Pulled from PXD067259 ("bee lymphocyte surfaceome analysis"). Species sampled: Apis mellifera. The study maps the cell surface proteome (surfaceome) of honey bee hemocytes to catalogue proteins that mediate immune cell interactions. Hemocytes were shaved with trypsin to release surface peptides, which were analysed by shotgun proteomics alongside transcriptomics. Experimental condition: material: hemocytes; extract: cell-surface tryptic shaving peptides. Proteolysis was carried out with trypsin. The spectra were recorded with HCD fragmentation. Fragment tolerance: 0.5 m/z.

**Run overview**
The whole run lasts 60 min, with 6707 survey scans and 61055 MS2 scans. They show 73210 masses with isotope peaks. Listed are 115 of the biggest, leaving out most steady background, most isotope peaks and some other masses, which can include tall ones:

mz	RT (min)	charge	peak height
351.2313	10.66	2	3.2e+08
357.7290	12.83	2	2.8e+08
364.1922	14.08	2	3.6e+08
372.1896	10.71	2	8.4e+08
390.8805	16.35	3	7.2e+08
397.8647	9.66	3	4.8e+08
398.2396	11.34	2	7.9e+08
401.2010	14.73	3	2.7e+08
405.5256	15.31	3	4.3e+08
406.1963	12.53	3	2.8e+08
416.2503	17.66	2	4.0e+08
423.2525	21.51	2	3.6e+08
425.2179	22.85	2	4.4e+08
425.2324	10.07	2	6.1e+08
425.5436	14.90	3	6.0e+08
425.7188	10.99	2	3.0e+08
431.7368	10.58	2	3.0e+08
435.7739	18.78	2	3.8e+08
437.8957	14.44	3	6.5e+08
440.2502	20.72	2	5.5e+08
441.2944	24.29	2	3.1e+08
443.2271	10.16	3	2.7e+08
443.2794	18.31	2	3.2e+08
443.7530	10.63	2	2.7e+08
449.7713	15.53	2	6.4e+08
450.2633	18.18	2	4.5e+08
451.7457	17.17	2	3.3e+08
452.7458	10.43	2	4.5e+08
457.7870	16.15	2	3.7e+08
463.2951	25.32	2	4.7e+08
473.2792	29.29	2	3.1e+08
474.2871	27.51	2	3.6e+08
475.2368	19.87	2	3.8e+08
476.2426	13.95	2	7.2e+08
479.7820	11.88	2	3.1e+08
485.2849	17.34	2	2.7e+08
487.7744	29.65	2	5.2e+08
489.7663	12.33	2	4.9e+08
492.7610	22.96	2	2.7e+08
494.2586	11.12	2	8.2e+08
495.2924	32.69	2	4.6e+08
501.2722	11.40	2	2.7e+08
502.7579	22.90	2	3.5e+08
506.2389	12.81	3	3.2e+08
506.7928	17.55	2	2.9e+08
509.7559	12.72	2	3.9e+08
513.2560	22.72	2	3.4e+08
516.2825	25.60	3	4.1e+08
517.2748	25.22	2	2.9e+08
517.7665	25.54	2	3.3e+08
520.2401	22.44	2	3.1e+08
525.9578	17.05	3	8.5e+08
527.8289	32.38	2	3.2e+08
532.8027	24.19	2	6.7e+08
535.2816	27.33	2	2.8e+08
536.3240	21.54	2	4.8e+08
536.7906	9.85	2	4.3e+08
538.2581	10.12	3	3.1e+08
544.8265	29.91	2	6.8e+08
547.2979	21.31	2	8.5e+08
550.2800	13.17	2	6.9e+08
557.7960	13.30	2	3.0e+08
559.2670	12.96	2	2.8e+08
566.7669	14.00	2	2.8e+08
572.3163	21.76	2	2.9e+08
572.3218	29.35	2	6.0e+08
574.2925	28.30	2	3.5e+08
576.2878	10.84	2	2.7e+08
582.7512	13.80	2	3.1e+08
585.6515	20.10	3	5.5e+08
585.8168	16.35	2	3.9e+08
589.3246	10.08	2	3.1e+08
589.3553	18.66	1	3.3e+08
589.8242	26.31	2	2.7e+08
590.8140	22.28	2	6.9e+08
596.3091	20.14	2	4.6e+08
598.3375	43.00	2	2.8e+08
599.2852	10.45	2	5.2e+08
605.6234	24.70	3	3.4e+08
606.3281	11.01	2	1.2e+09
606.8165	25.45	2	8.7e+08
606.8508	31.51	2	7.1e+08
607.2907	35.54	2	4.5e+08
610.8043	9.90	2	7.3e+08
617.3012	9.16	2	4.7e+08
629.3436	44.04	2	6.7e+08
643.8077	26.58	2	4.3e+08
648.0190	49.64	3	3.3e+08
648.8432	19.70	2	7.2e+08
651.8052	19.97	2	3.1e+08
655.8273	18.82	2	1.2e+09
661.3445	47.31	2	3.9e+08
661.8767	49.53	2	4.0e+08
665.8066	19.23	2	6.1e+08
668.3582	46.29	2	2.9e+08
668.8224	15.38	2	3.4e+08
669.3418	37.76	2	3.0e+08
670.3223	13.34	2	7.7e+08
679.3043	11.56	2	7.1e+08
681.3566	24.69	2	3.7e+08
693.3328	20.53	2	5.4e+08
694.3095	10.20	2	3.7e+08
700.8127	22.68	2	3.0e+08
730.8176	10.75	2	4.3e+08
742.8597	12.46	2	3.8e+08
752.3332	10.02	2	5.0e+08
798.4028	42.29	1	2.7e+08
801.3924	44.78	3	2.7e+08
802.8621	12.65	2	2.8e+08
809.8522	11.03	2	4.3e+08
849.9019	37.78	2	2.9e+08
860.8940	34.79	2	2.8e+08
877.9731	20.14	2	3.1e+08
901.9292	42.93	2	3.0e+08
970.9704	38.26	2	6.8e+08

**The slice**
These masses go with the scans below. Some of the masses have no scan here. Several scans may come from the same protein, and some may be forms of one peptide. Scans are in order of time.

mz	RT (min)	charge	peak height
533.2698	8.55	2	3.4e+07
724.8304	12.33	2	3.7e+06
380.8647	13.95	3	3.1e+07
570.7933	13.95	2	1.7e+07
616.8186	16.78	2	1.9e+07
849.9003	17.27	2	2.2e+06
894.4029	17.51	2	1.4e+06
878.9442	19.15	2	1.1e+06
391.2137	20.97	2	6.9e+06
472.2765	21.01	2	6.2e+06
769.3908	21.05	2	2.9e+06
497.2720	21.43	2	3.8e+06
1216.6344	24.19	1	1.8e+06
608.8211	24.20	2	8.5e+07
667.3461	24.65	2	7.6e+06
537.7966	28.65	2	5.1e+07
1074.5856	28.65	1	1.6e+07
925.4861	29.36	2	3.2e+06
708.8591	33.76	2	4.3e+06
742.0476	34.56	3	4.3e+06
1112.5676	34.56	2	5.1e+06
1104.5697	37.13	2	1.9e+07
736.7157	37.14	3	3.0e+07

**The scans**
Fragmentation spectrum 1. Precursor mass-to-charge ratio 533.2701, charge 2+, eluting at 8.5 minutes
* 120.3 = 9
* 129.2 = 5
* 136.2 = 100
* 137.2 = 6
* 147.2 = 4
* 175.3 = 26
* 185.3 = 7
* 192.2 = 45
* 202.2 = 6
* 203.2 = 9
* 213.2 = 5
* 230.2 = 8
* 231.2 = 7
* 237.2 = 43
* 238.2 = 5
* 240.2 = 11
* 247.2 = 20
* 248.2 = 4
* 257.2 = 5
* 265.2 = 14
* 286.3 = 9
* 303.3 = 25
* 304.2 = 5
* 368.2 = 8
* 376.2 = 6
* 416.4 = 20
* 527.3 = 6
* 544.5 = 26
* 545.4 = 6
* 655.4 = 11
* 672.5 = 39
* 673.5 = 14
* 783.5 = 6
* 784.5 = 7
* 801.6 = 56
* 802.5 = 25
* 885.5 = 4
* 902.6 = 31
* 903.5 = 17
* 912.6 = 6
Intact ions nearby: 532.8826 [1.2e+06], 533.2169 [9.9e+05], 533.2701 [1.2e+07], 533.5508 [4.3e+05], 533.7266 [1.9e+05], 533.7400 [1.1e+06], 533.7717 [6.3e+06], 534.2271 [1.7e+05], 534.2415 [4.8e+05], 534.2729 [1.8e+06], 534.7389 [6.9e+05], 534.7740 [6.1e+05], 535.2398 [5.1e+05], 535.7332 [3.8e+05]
Explained peaks:
175.3 y1 +R
303.3 y2 +Q
416.4 y3 +I
544.5 y4 +Q
672.5 y5 +Q
801.6 y6 +E
902.6 y7 +T
265.2 b2 +YT
286.3 y2-NH3
527.3 y4-NH3
655.4 y5-NH3
783.5 y6-H2O
784.5 y6-NH3
885.5 y7-NH3
247.2 b2-H2O
376.2 b3-H2O
237.2 a2
545.4 y4 iso1
673.5 y5 iso1
802.5 y6 iso1
903.5 y7 iso1
Top hit: YTEQQIQR 99%

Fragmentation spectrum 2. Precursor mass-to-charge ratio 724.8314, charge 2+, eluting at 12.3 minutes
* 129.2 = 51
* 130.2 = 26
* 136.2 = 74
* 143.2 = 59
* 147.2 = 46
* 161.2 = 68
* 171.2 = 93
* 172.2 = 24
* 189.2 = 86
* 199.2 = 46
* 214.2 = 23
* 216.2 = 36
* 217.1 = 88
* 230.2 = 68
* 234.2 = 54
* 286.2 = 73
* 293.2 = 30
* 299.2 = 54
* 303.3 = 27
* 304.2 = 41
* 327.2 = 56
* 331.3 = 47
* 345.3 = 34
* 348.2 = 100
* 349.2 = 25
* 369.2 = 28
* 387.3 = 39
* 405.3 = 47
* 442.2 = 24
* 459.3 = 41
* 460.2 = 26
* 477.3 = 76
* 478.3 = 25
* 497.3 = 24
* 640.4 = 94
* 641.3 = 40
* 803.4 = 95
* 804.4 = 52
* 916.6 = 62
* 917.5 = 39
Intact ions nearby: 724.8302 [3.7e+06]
Explained peaks:
147.2 y1 +K
234.2 y2 +S
348.2 y3 +N
477.3 y4 +E
640.4 y5 +Y
803.4 y6 +Y
916.6 y7 +L
189.2 b2 +ST
304.2 b3 +D
405.3 b4 +T
129.2 y1-H2O
171.2 b2-H2O
286.2 b3-H2O
387.3 b4-H2O
161.2 a2
136.2 Imm-Y
478.3 y4 iso1
641.3 y5 iso1
804.4 y6 iso1
917.5 y7 iso1
Top hit: STDTQLYYENSK 99%

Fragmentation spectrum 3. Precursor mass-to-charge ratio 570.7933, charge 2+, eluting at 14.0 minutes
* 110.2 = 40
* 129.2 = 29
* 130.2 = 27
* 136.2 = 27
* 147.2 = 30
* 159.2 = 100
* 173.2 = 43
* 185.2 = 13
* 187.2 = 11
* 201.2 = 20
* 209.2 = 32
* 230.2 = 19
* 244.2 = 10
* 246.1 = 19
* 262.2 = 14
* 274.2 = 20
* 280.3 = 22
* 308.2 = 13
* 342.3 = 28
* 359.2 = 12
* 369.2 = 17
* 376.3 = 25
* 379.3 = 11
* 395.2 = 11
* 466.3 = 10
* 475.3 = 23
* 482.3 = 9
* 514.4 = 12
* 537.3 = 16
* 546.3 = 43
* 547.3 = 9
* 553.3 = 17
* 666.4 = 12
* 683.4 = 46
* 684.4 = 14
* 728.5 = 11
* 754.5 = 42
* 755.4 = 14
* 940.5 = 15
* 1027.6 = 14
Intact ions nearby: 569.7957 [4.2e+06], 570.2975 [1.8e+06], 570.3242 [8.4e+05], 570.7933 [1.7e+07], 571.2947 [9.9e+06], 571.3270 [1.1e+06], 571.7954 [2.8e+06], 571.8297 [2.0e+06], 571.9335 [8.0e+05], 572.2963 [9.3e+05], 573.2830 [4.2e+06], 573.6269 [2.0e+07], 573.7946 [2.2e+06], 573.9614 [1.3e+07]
Explained peaks:
147.2 y1 +K
262.2 y2 +D
376.3 y3 +N
475.3 y4 +V
546.3 y5 +A
683.4 y6 +H
342.3 y6^2+
754.5 y7 +A
940.5 y8 +W
1027.6 y9 +S
514.4 y9^2+
201.2 b2 +IS
666.4 b6
129.2 y1-H2O
244.2 y2-H2O
369.2 b3-H2O
173.2 a2
359.2 a3 or y3-NH3
110.2 Imm-H
159.2 Imm-W
547.3 y5 iso1
684.4 y6 iso1
755.4 y7 iso1
Top hit: ISWAHAVNDK 99%

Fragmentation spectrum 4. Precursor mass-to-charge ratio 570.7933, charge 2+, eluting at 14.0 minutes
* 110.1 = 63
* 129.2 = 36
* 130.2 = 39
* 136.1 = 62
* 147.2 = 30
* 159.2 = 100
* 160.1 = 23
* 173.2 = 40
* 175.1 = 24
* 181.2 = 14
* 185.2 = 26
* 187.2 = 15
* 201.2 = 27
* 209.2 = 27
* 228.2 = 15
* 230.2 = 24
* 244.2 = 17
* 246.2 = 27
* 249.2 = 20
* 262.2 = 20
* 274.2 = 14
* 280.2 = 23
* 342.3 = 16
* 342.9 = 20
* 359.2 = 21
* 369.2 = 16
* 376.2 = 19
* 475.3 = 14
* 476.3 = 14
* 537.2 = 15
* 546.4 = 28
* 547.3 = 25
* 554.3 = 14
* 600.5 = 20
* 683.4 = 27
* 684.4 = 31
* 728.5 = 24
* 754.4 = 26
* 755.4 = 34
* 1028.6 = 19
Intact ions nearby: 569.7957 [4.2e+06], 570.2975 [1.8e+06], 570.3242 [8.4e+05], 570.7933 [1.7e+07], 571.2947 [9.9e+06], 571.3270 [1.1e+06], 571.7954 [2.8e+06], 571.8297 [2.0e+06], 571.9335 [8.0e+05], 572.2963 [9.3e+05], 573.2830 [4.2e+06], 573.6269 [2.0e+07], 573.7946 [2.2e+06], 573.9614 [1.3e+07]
The same precursor as scan 3 and at about the same time. Recurring here: scan 3's y1, y2, y3, y4, y5, y6, y6^2+ and y7.
Explained peaks:
147.2 y1 +K
262.2 y2 +D
376.2 y3 +N
475.3 y4 +V
546.4 y5 +A
683.4 y6 +H
342.3 y6^2+
754.4 y7 +A
201.2 b2 +IS
129.2 y1-H2O
130.2 y1-NH3
244.2 y2-H2O
369.2 b3-H2O
173.2 a2
359.2 a3 or y3-NH3
110.1 Imm-H
159.2 Imm-W
Top hit: ISWAHAVNDK 99%

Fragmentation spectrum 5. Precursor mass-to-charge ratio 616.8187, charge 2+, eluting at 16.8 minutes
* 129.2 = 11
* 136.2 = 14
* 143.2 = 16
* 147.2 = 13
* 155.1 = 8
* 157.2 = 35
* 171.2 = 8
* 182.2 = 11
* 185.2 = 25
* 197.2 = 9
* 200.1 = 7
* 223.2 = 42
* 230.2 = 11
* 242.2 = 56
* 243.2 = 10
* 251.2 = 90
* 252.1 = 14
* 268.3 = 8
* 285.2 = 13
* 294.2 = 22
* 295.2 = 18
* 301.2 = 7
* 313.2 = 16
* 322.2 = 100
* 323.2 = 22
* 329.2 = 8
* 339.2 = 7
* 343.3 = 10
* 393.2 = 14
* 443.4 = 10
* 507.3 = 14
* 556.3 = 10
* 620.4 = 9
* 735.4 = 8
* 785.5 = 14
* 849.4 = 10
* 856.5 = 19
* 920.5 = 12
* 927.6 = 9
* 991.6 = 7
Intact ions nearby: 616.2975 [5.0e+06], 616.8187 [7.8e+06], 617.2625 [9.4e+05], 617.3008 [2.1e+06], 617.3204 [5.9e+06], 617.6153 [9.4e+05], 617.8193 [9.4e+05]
Explained peaks:
147.2 y1 +K
294.2 y2 +M[Oxidation]
393.2 y3 +V
507.3 y4 +N
620.4 y5 +I
735.4 y6 +D
849.4 y7 +N
920.5 y8 +A
991.6 y9 +A
129.2 b2 +AG
242.2 b3 +L
313.2 b4 +A
285.2 a4
Top hit: AGLAANDINVM[Oxidation]K 99%

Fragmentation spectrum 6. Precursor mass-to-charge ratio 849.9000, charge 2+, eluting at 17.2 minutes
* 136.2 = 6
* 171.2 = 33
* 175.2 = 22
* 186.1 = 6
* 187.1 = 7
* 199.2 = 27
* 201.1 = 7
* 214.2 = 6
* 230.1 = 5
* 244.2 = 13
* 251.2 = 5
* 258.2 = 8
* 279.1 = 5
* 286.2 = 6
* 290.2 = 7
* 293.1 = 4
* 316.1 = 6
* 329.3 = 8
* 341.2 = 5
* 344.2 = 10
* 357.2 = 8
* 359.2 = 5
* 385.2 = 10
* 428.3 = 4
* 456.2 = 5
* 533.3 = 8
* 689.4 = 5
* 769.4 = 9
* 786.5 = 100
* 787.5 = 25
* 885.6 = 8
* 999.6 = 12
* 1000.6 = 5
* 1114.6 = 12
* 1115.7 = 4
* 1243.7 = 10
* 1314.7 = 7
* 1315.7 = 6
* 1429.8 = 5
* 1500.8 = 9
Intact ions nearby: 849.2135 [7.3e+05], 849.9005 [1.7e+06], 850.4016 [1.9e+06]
Explained peaks:
175.2 y1 +R
290.2 y2 +D
533.3 y4 +NE
689.4 y6 +GV
786.5 y7 +P
885.6 y8 +V
999.6 y9 +N
1114.6 y10 +D
1243.7 y11 +E
1314.7 y12 +A
1429.8 y13 +D
1500.8 y14 +A
199.2 b2 +VV
385.2 b4 +AD
456.2 b5 +A
769.4 y7-NH3
171.2 a2
357.2 a4
428.3 a5
787.5 y7 iso1
1000.6 y9 iso1
1115.7 y10 iso1
1315.7 y12 iso1
Top hit: VVADAEDNVPGVNEDR 99%

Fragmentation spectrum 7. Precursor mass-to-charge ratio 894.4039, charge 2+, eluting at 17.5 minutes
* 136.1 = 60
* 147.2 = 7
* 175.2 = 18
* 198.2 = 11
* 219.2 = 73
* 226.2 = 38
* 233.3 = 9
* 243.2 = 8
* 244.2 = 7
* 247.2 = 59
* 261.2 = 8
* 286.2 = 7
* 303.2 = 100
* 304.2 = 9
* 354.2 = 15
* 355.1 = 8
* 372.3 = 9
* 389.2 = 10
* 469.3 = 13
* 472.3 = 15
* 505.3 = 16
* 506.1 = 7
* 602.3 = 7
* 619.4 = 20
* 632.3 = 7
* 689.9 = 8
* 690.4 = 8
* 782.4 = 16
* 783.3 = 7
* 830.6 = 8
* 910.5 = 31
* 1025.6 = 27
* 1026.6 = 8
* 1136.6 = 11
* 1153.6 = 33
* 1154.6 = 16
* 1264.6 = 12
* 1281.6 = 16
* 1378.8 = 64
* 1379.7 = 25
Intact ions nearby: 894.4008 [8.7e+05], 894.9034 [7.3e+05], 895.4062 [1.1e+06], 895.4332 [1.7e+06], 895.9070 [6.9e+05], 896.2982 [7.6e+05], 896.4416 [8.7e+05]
Explained peaks:
175.2 y1 +R
303.2 y2 +Q
505.3 y4 +SD
619.4 y5 +N
782.4 y6 +Y
910.5 y7 +Q
1025.6 y8 +D
1153.6 y9 +Q
1281.6 y10 +Q
1378.8 y11 +P
689.9 y11^2+
247.2 b2 +FV
286.2 y2-NH3
602.3 y5-NH3
1136.6 y9-NH3
1264.6 y10-NH3
632.3 y10-H2O^2+
219.2 a2
136.1 Imm-Y
783.3 y6 iso1
1026.6 y8 iso1
1154.6 y9 iso1
1379.7 y11 iso1
Top hit: FVYPQQDQYNSDQR 99%

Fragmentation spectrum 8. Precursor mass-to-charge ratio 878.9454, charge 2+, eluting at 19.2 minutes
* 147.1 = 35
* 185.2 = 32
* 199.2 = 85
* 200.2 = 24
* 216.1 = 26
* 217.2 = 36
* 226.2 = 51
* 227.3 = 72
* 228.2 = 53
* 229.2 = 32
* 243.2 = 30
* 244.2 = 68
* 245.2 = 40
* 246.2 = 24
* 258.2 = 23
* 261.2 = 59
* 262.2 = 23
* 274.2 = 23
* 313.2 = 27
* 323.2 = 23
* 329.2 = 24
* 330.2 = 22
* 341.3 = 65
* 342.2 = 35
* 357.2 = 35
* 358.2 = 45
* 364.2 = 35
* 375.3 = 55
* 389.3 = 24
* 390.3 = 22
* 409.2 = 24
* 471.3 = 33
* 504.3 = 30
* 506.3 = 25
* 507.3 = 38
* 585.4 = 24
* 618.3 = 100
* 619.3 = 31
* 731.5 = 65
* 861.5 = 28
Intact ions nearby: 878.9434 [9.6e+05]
Explained peaks:
147.1 y1 +K
261.2 y2 +N
375.3 y3 +N
504.3 y4 +E
618.3 y5 +N
731.5 y6 +I
227.3 b2 +IL
341.3 b3 +N
243.2 y2-H2O
357.2 y3-H2O
323.2 b3-H2O
199.2 a2
313.2 a3
619.3 y5 iso1
Top hit: ILNENSQNIINENNK 99%

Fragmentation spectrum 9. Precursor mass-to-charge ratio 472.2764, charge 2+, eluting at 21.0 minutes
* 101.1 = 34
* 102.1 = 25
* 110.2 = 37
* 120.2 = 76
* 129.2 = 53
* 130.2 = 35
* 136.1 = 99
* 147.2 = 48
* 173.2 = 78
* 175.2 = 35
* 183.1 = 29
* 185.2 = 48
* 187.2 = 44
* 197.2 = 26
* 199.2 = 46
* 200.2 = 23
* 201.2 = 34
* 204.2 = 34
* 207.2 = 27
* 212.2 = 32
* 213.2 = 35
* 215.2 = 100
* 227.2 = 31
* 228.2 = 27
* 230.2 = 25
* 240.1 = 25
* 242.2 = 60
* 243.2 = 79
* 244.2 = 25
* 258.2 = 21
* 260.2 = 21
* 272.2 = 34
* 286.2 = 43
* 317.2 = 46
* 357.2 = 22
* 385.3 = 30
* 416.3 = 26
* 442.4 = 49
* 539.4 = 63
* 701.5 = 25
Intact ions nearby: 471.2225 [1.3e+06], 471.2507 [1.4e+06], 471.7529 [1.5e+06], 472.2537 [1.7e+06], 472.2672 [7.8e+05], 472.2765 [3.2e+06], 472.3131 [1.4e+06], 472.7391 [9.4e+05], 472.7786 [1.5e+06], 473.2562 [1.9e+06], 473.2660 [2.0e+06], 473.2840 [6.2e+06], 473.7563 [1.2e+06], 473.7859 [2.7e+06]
Explained peaks:
147.2 y1 +K
204.2 y2 +G
317.2 y3 +L
416.3 y4 +V
258.2 y5^2+ +V
701.5 y7 +AD
243.2 b2 +LE
129.2 y1-H2O
215.2 a2
286.2 a3
Top hit: LEADVVLGK 99%

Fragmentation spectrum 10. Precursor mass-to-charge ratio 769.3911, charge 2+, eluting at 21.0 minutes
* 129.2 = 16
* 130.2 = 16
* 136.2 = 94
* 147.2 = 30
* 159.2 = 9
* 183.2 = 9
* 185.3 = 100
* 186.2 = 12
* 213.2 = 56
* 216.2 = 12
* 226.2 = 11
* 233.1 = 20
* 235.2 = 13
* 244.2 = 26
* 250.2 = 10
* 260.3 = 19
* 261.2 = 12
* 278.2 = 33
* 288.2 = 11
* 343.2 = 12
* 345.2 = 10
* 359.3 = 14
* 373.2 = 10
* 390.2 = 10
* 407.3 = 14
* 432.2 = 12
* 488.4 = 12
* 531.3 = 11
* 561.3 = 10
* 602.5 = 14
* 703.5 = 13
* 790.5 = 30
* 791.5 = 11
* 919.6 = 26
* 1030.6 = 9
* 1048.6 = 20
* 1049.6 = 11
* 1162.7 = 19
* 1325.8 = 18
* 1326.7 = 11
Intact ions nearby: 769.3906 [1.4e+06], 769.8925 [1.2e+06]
Explained peaks:
147.2 y1 +K
260.3 y2 +I
359.3 y3 +V
488.4 y4 +E
602.5 y5 +N
703.5 y6 +T
790.5 y7 +S
919.6 y8 +E
1048.6 y9 +E
1162.7 y10 +N
1325.8 y11 +Y
213.2 b2 +LV
129.2 y1-H2O
130.2 y1-NH3
1030.6 y9-H2O
185.3 a2
136.2 Imm-Y
791.5 y7 iso1
1049.6 y9 iso1
1326.7 y11 iso1
Top hit: LVYNEESTNEVIK 99%

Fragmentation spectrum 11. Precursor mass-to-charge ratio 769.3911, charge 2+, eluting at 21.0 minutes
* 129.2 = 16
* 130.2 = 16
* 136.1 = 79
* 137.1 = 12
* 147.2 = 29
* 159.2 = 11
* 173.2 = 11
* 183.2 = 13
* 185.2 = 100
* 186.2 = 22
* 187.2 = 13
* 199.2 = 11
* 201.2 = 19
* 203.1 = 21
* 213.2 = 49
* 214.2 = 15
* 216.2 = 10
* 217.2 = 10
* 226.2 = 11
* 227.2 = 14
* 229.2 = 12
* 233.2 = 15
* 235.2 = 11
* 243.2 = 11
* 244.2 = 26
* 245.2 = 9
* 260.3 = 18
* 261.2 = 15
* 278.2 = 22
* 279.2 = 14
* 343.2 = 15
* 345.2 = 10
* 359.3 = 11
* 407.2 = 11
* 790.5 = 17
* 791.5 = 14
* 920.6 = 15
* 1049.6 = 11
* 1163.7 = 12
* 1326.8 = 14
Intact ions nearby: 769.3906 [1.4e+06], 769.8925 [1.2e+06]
The same precursor as scan 10 and at about the same time. The peaks in common include scan 10's b2, y1, y2, y3 and y7.
Explained peaks:
147.2 y1 +K
260.3 y2 +I
359.3 y3 +V
790.5 y7
213.2 b2 +LV
129.2 y1-H2O
130.2 y1-NH3
243.2 y2-NH3
185.2 a2
136.1 Imm-Y
Top hit: LVYNEESTNEVIK 90%

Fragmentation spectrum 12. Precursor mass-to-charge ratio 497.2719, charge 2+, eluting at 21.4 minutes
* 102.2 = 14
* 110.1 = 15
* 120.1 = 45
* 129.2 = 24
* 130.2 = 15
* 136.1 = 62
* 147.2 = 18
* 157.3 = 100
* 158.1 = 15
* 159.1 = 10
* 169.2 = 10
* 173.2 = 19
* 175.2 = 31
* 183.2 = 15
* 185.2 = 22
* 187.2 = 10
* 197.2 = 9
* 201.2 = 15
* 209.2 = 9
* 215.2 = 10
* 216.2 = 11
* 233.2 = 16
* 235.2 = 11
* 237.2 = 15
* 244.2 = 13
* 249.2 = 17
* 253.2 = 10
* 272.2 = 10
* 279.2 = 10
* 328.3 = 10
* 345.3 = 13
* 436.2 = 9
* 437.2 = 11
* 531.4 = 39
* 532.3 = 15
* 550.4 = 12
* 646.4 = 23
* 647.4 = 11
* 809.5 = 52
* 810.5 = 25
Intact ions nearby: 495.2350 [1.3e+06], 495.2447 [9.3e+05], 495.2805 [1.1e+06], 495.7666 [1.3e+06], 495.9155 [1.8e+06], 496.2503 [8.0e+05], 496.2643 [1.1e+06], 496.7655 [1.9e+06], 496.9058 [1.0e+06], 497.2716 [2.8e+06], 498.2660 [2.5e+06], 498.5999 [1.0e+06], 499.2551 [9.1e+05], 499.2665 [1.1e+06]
Explained peaks:
175.2 y1 +R
345.3 y3 +GI
531.4 y5 +SV
646.4 y6 +D
809.5 y7 +Y
185.2 b2 +AI
550.4 b5 +YDS
328.3 y3-NH3
157.3 a2
136.1 Imm-Y
647.4 y6 iso1
810.5 y7 iso1
Top hit: AIYDSVGIR 99%

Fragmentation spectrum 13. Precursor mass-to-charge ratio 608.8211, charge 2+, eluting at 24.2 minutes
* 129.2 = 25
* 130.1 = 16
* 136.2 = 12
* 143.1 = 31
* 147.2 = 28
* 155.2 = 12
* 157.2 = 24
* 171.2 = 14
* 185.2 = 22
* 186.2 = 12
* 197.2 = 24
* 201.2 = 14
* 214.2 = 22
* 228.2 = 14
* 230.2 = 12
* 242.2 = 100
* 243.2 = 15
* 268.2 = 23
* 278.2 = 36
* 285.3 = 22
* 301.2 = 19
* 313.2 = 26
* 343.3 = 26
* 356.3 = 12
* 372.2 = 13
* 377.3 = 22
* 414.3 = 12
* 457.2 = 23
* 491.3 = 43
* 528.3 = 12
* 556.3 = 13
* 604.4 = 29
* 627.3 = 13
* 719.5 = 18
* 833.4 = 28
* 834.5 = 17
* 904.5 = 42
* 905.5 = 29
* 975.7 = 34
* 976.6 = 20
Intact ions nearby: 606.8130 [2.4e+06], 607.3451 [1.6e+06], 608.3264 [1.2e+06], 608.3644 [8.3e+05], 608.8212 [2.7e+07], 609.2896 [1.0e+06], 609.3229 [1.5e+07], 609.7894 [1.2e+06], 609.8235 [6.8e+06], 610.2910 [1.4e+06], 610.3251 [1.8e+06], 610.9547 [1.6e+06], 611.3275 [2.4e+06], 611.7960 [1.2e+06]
Compared with scan 5, this peptide measures about 16.00 Da lighter. The peaks in common include scan 5's b3, b4 and y1. Shifted by that mass: that scan's y2 to 278.2, y3 to 377.3, y4 to 491.3, y5 to 604.4, y6 to 719.5.
Explained peaks:
147.2 y1 +K
278.2 y2 +M
377.3 y3 +V
491.3 y4 +N
604.4 y5 +I
719.5 y6 +D
833.4 y7 +N
904.5 y8 +A
975.7 y9 +A
242.2 b3 +AGL
313.2 b4 +A
214.2 a3
285.3 a4
356.3 a5
129.2 b2 or y1-H2O
834.5 y7 iso1
905.5 y8 iso1
976.6 y9 iso1
Top hit: AGLAANDINVMK 99%

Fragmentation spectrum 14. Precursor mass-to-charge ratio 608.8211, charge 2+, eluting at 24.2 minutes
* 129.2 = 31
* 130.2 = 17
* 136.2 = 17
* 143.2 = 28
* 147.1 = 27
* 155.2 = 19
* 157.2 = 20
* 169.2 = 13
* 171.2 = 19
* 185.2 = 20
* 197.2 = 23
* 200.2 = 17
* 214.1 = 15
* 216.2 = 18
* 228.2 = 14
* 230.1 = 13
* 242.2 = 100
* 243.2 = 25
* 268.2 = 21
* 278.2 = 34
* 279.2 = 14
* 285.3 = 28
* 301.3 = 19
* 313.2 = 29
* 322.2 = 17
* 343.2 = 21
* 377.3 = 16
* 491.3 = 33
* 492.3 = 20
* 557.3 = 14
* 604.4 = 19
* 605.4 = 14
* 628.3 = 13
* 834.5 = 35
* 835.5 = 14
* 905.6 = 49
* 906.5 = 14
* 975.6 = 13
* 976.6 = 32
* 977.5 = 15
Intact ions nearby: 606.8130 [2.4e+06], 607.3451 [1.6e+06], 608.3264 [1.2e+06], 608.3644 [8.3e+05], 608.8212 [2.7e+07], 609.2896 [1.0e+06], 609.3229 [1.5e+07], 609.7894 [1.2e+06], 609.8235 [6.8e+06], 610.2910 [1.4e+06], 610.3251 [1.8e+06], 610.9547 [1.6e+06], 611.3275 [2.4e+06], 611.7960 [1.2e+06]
Same precursor as scan 13 and at about the same time. Shared peaks include scan 13's b3, b4, y1, y2, y3, y4, y5 and y9.
Explained peaks:
147.1 y1 +K
278.2 y2 +M
377.3 y3 +V
491.3 y4 +N
604.4 y5 +I
975.6 y9
242.2 b3 +AGL
313.2 b4 +A
214.1 a3
285.3 a4
129.2 b2 or y1-H2O
Top hit: AGLAANDINVMK 99%

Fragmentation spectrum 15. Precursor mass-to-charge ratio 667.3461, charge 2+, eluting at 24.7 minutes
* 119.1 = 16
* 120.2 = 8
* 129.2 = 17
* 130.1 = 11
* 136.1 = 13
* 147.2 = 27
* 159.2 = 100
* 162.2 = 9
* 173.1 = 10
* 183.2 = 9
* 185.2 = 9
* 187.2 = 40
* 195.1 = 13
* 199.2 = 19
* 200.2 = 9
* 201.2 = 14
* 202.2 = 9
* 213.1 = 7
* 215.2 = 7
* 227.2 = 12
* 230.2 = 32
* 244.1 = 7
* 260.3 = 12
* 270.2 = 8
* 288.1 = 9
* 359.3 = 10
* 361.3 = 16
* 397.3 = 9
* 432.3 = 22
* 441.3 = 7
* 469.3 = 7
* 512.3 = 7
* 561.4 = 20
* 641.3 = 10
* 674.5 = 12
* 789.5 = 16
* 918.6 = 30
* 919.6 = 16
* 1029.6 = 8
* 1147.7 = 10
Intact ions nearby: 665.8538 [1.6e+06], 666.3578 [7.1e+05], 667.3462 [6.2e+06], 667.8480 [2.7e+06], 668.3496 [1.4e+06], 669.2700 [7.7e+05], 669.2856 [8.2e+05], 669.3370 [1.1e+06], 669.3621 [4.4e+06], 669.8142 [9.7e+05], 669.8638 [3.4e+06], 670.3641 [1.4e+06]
Explained peaks:
147.2 y1 +K
260.3 y2 +L
361.3 y3 +T
432.3 y4 +A
561.4 y5 +E
674.5 y6 +I
789.5 y7 +D
918.6 y8 +E
1147.7 y10 +TQ
187.2 b2 +SV
288.1 b3 +T
129.2 y1-H2O
1029.6 y9-NH3
270.2 b3-H2O
159.2 a2
919.6 y8 iso1
Top hit: SVTQEDIEATLK 99%

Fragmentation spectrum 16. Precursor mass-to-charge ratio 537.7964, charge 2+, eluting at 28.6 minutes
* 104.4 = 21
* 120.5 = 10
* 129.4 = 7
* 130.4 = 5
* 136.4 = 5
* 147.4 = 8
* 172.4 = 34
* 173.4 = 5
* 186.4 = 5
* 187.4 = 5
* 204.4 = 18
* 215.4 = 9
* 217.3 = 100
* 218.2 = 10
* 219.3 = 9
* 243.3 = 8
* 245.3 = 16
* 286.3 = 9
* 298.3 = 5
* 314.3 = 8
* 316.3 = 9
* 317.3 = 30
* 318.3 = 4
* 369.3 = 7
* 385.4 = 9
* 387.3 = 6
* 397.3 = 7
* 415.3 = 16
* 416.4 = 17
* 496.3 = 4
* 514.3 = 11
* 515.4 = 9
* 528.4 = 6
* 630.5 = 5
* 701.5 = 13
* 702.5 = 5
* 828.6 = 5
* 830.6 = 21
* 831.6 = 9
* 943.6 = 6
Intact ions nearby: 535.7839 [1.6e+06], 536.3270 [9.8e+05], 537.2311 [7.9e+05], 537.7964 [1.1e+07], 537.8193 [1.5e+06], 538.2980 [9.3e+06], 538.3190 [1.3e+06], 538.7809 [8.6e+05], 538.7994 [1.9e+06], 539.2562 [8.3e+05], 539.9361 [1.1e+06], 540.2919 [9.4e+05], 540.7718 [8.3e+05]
Compared with scan 9, the neutral mass is about 131.04 Da heavier. Recurring here: that scan's y2, y3, y4 and y7.
Explained peaks:
204.4 y2 +GK
317.3 y3 +L
416.4 y4 +V
630.5 y6 +DV
701.5 y7 +A
830.6 y8 +E
943.6 y9 +L
245.3 b2 +ML
186.4 y2-H2O
217.3 a2
702.5 y7 iso1
831.6 y8 iso1
Top hit: MLEADVVLGK 99%

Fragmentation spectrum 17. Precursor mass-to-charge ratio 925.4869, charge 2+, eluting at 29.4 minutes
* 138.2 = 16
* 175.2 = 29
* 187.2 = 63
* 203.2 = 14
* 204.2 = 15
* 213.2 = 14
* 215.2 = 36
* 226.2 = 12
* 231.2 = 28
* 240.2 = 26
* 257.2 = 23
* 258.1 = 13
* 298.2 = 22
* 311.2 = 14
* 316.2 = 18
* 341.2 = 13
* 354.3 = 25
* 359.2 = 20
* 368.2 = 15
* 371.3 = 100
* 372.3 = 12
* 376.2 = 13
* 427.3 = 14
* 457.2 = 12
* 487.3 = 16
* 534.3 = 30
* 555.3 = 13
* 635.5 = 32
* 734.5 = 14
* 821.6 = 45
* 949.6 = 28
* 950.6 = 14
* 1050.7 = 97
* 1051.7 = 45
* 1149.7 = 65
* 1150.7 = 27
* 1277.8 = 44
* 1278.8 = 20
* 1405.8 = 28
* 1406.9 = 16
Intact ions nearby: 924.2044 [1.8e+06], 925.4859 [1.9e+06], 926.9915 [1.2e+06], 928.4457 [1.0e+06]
Explained peaks:
175.2 y1 +R
371.3 y3 +PV
534.3 y4 +Y
635.5 y5 +T
734.5 y6 +V
821.6 y7 +S
949.6 y8 +Q
1050.7 y9 +T
1149.7 y10 +V
1277.8 y11 +Q
1405.8 y12 +Q
215.2 b2 +TL
316.2 b3 +T
257.2 y2-NH3
354.3 y3-NH3
298.2 b3-H2O
427.3 b4-H2O
555.3 b5-H2O
187.2 a2
372.3 y3 iso1
950.6 y8 iso1
1051.7 y9 iso1
1150.7 y10 iso1
1278.8 y11 iso1
1406.9 y12 iso1
Top hit: TLTEQQVTQSVTYPVR 99%

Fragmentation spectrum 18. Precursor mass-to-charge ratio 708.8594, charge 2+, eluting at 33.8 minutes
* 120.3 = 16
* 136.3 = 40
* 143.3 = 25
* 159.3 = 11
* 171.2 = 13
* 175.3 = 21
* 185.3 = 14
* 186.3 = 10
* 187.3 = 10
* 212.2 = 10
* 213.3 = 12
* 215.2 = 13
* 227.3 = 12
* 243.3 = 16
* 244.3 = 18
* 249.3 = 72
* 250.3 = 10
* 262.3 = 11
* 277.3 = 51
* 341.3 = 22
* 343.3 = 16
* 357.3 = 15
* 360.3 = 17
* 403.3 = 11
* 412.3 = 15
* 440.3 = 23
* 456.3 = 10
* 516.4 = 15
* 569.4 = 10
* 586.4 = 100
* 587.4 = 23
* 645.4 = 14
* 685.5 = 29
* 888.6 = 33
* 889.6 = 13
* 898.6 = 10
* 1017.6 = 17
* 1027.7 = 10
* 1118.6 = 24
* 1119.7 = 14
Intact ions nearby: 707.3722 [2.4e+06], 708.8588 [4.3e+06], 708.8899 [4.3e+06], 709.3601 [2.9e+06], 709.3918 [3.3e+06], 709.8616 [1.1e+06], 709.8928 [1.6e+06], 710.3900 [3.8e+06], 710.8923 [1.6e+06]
Explained peaks:
175.3 y1 +R
403.3 y3 +VE
516.4 y4 +I
645.4 y5 +E
888.6 y7 +GW
1017.6 y8 +E
1118.6 y9 +T
171.2 b2 +GL
586.4 b6
569.4 b6-NH3
143.3 a2
159.3 Imm-W
587.4 b6 iso1
889.6 y7 iso1
1119.7 y9 iso1
Top hit: GLQTEGWEIVER 99%

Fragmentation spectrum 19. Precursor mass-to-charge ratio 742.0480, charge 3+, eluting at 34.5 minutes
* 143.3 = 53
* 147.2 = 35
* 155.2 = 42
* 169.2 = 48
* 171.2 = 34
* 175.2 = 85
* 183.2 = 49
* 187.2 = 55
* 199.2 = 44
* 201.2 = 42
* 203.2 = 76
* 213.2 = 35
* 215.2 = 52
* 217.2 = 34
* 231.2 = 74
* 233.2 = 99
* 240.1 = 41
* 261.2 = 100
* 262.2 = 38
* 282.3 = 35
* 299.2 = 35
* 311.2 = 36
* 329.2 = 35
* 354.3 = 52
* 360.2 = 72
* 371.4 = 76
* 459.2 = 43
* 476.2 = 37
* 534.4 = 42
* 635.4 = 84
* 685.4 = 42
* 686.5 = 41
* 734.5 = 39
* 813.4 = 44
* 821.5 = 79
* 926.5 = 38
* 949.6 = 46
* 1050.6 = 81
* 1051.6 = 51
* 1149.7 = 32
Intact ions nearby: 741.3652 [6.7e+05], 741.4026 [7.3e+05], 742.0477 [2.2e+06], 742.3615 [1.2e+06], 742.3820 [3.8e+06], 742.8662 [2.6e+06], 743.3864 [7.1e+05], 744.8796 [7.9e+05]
Compared with scan 17, the neutral mass is about 374.16 Da heavier. Recurring here: scan 17's y3, y4, y5, y6, y7, y8, y9 and y10.
Explained peaks:
175.2 y1 +R
371.4 y3 +PV
534.4 y4 +Y
635.4 y5 +T
734.5 y6 +V
821.5 y7 +S
949.6 y8 +Q
1050.6 y9 +T
1149.7 y10 +V
261.2 b2 +M[Oxidation]I
476.2 b4 +NT
233.2 a2
1051.6 y9 iso1
Top hit: M[Oxidation]INTLTEQQVTQSVTYPVR 99%

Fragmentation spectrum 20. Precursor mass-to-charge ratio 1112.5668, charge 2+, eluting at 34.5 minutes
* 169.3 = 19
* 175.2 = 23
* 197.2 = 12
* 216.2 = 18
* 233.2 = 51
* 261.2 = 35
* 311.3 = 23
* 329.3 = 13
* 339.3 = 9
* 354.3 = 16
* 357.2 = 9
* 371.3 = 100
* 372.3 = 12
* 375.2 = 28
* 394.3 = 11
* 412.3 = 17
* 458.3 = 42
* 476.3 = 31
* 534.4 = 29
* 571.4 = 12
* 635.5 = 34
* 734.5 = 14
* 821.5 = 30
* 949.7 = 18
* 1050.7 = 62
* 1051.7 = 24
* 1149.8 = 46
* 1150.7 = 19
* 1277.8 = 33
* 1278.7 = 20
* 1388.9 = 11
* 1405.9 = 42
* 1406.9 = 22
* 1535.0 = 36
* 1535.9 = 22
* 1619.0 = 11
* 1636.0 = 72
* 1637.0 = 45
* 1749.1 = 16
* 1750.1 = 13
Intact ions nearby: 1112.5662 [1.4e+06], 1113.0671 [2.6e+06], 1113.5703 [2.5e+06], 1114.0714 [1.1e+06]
Same neutral mass as scan 19, in a different charge state and at about the same time. Shared peaks include scan 19's y3, y4, y5, y6, y7, y8, y9 and y10.
Explained peaks:
175.2 y1 +R
371.3 y3 +PV
534.4 y4 +Y
635.5 y5 +T
734.5 y6 +V
821.5 y7 +S
949.7 y8 +Q
1050.7 y9 +T
1149.8 y10 +V
1277.8 y11 +Q
1405.9 y12 +Q
1535.0 y13 +E
1636.0 y14 +T
1749.1 y15 +L
261.2 b2 +M[Oxidation]I
375.2 b3 +N
476.3 b4 +T
354.3 y3-NH3
1388.9 y12-NH3
1619.0 y14-NH3
357.2 b3-H2O
458.3 b4-H2O
571.4 b5-H2O
233.2 a2
372.3 y3 iso1
1051.7 y9 iso1
1150.7 y10 iso1
1278.7 y11 iso1
1406.9 y12 iso1
1535.9 y13 iso1
1637.0 y14 iso1
1750.1 y15 iso1
Top hit: M[Oxidation]INTLTEQQVTQSVTYPVR 99%

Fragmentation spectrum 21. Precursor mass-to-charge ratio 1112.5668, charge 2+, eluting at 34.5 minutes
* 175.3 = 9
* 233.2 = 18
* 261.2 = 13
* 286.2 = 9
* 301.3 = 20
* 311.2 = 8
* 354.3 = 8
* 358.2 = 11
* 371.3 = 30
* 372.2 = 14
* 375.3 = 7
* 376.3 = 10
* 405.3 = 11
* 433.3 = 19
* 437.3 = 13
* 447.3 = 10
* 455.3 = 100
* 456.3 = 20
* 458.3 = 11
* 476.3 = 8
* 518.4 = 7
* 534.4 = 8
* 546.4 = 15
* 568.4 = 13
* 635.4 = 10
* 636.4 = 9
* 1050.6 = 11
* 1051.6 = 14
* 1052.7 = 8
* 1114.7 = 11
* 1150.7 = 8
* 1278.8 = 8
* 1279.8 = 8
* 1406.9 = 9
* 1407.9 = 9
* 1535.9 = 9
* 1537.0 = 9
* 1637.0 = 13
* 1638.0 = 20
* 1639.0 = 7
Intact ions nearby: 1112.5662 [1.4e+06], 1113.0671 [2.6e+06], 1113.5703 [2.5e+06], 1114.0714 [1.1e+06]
The same precursor as scan 20 and at about the same time. Recurring here: that scan's b2, b3, b4, y1, y3, y4, y5 and y9.
Explained peaks:
175.3 y1 +R
371.3 y3 +PV
534.4 y4 +Y
635.4 y5 +T
1050.6 y9
261.2 b2 +M[Oxidation]I
375.3 b3 +N
476.3 b4 +T
354.3 y3-NH3
358.2 b3-NH3
458.3 b4-H2O
233.2 a2
Top hit: M[Oxidation]INTLTEQQVTQSVTYPVR 90%

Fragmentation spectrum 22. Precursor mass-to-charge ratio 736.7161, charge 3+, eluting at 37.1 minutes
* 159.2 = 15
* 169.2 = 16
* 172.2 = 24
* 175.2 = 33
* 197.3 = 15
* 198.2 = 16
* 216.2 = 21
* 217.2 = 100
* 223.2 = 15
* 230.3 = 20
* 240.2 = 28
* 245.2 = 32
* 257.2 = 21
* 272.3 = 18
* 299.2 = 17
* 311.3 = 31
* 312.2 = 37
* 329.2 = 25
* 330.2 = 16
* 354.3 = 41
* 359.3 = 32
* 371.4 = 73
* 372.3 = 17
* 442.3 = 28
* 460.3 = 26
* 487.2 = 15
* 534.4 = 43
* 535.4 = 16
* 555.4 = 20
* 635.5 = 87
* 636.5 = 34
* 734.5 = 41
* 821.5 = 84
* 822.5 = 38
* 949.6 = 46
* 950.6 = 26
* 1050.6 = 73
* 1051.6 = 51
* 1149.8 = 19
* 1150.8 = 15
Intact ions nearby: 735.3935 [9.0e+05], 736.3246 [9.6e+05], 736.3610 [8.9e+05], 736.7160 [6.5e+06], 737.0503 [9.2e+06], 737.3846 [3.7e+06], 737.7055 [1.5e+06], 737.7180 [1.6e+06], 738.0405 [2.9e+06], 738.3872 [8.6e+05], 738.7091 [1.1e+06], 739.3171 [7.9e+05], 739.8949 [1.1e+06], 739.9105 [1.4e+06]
Against scan 20, this peptide measures about 15.99 Da lighter. The peaks in common include that scan's y3, y4, y5, y6, y7, y8, y9 and y10. Moved by the same mass: scan 20's b2 to 245.2, b3 to 359.3, b4 to 460.3.
Explained peaks:
175.2 y1 +R
371.4 y3 +PV
534.4 y4 +Y
635.5 y5 +T
734.5 y6 +V
821.5 y7 +S
949.6 y8 +Q
1050.6 y9 +T
1149.8 y10 +V
245.2 b2 +MI
359.3 b3 +N
460.3 b4 +T
257.2 y2-NH3
354.3 y3-NH3
442.3 b4-H2O
555.4 b5-H2O
217.2 a2
372.3 y3 iso1
535.4 y4 iso1
636.5 y5 iso1
822.5 y7 iso1
950.6 y8 iso1
1051.6 y9 iso1
1150.8 y10 iso1
Top hit: MINTLTEQQVTQSVTYPVR 99%

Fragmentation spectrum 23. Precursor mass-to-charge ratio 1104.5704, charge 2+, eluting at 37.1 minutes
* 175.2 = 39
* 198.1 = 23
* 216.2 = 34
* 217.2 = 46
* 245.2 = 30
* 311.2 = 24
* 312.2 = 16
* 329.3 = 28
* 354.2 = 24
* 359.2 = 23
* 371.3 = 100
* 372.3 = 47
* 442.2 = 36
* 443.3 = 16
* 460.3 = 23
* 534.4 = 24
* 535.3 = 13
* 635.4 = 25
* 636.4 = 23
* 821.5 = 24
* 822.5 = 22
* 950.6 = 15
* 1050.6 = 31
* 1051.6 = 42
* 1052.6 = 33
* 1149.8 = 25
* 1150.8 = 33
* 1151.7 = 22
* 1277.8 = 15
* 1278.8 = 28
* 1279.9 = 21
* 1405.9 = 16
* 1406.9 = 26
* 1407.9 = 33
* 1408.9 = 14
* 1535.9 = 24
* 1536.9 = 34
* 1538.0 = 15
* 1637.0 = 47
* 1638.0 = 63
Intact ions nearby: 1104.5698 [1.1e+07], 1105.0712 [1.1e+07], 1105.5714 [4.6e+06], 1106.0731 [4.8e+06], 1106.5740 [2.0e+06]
Same neutral mass as scan 22, at another charge and at about the same time. Recurring here: scan 22's b4, y1, y3, y4, y5, y7, y9 and y10.
Explained peaks:
175.2 y1 +R
371.3 y3 +PV
534.4 y4 +Y
635.4 y5 +T
821.5 y7 +SV
1050.6 y9 +TQ
1149.8 y10 +V
1277.8 y11 +Q
1405.9 y12 +Q
245.2 b2 +MI
359.2 b3 +N
460.3 b4 +T
354.2 y3-NH3
442.2 b4-H2O
217.2 a2
Top hit: MINTLTEQQVTQSVTYPVR 99%

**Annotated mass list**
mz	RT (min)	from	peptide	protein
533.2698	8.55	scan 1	YTEQQIQR	Protein FAM151B isoform X1 (A0A7M7L1B9)
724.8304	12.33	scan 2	STDTQLYYENSK	Small ribosomal subunit protein uS15m (A0A7M7MMQ8)
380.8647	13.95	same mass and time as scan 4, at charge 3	ISWAHAVNDK	Protein FAM151B isoform X1 (A0A7M7L1B9)
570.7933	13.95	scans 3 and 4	ISWAHAVNDK	Protein FAM151B isoform X1 (A0A7M7L1B9)
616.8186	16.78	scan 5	AGLAANDINVM[Oxidation]K	Protein FAM151B isoform X1 (A0A7M7L1B9)
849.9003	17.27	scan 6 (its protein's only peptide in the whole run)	VVADAEDNVPGVNEDR	Protein TRC8 homolog (A0A7M7MVY9) (rests on one peptide)
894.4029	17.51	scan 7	FVYPQQDQYNSDQR	DnaJ homolog subfamily C member 11 (A0A7M7R487)
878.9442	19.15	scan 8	ILNENSQNIINENNK	Chromatin assembly factor 1 subunit B (A0A7M7R8C0)
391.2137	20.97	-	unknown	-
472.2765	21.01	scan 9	LEADVVLGK	Protein FAM151B isoform X1 (A0A7M7L1B9)
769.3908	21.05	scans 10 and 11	LVYNEESTNEVIK	Chromatin assembly factor 1 subunit B (A0A7M7R8C0)
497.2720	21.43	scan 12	AIYDSVGIR	DnaJ homolog subfamily C member 11 (A0A7M7R487)
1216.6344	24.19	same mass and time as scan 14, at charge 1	AGLAANDINVMK	Protein FAM151B isoform X1 (A0A7M7L1B9)
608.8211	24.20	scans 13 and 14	AGLAANDINVMK	Protein FAM151B isoform X1 (A0A7M7L1B9)
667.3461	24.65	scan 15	SVTQEDIEATLK	Small ribosomal subunit protein uS15m (A0A7M7MMQ8)
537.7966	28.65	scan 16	MLEADVVLGK	Protein FAM151B isoform X1 (A0A7M7L1B9)
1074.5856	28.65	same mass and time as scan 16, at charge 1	MLEADVVLGK	Protein FAM151B isoform X1 (A0A7M7L1B9)
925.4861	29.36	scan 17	TLTEQQVTQSVTYPVR	Protein FAM151B isoform X1 (A0A7M7L1B9)
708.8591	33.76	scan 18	GLQTEGWEIVER	DnaJ homolog subfamily C member 11 (A0A7M7R487)
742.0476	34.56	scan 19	M[Oxidation]INTLTEQQVTQSVTYPVR	Protein FAM151B isoform X1 (A0A7M7L1B9)
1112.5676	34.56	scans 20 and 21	M[Oxidation]INTLTEQQVTQSVTYPVR	Protein FAM151B isoform X1 (A0A7M7L1B9)
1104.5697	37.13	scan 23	MINTLTEQQVTQSVTYPVR	Protein FAM151B isoform X1 (A0A7M7L1B9)
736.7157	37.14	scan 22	MINTLTEQQVTQSVTYPVR	Protein FAM151B isoform X1 (A0A7M7L1B9)

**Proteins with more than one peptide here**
- Scans 1, 3, 4, 5, 9, 13, 14, 16, 17, 19, 20, 21, 22 and 23: 7 peptides of Protein FAM151B isoform X1 (LOC725548, A0A7M7L1B9). These scans cover residues 43-52, 65-74 and 200-238 of its 323 residues.
- Scans 2 and 15: 2 peptides of Small ribosomal subunit protein uS15m (LOC100577575, A0A7M7MMQ8). These scans cover residues 61-72 and 250-261 of its 273 residues.
- Scans 7, 12 and 18: 3 peptides of DnaJ homolog subfamily C member 11 (409991, A0A7M7R487). These scans cover residues 76-96 and 468-481 of its 561 residues.
- Scans 8, 10 and 11: 2 peptides of Chromatin assembly factor 1 subunit B (551918, A0A7M7R8C0). These scans cover residues 443-457 and 483-495 of its 537 residues.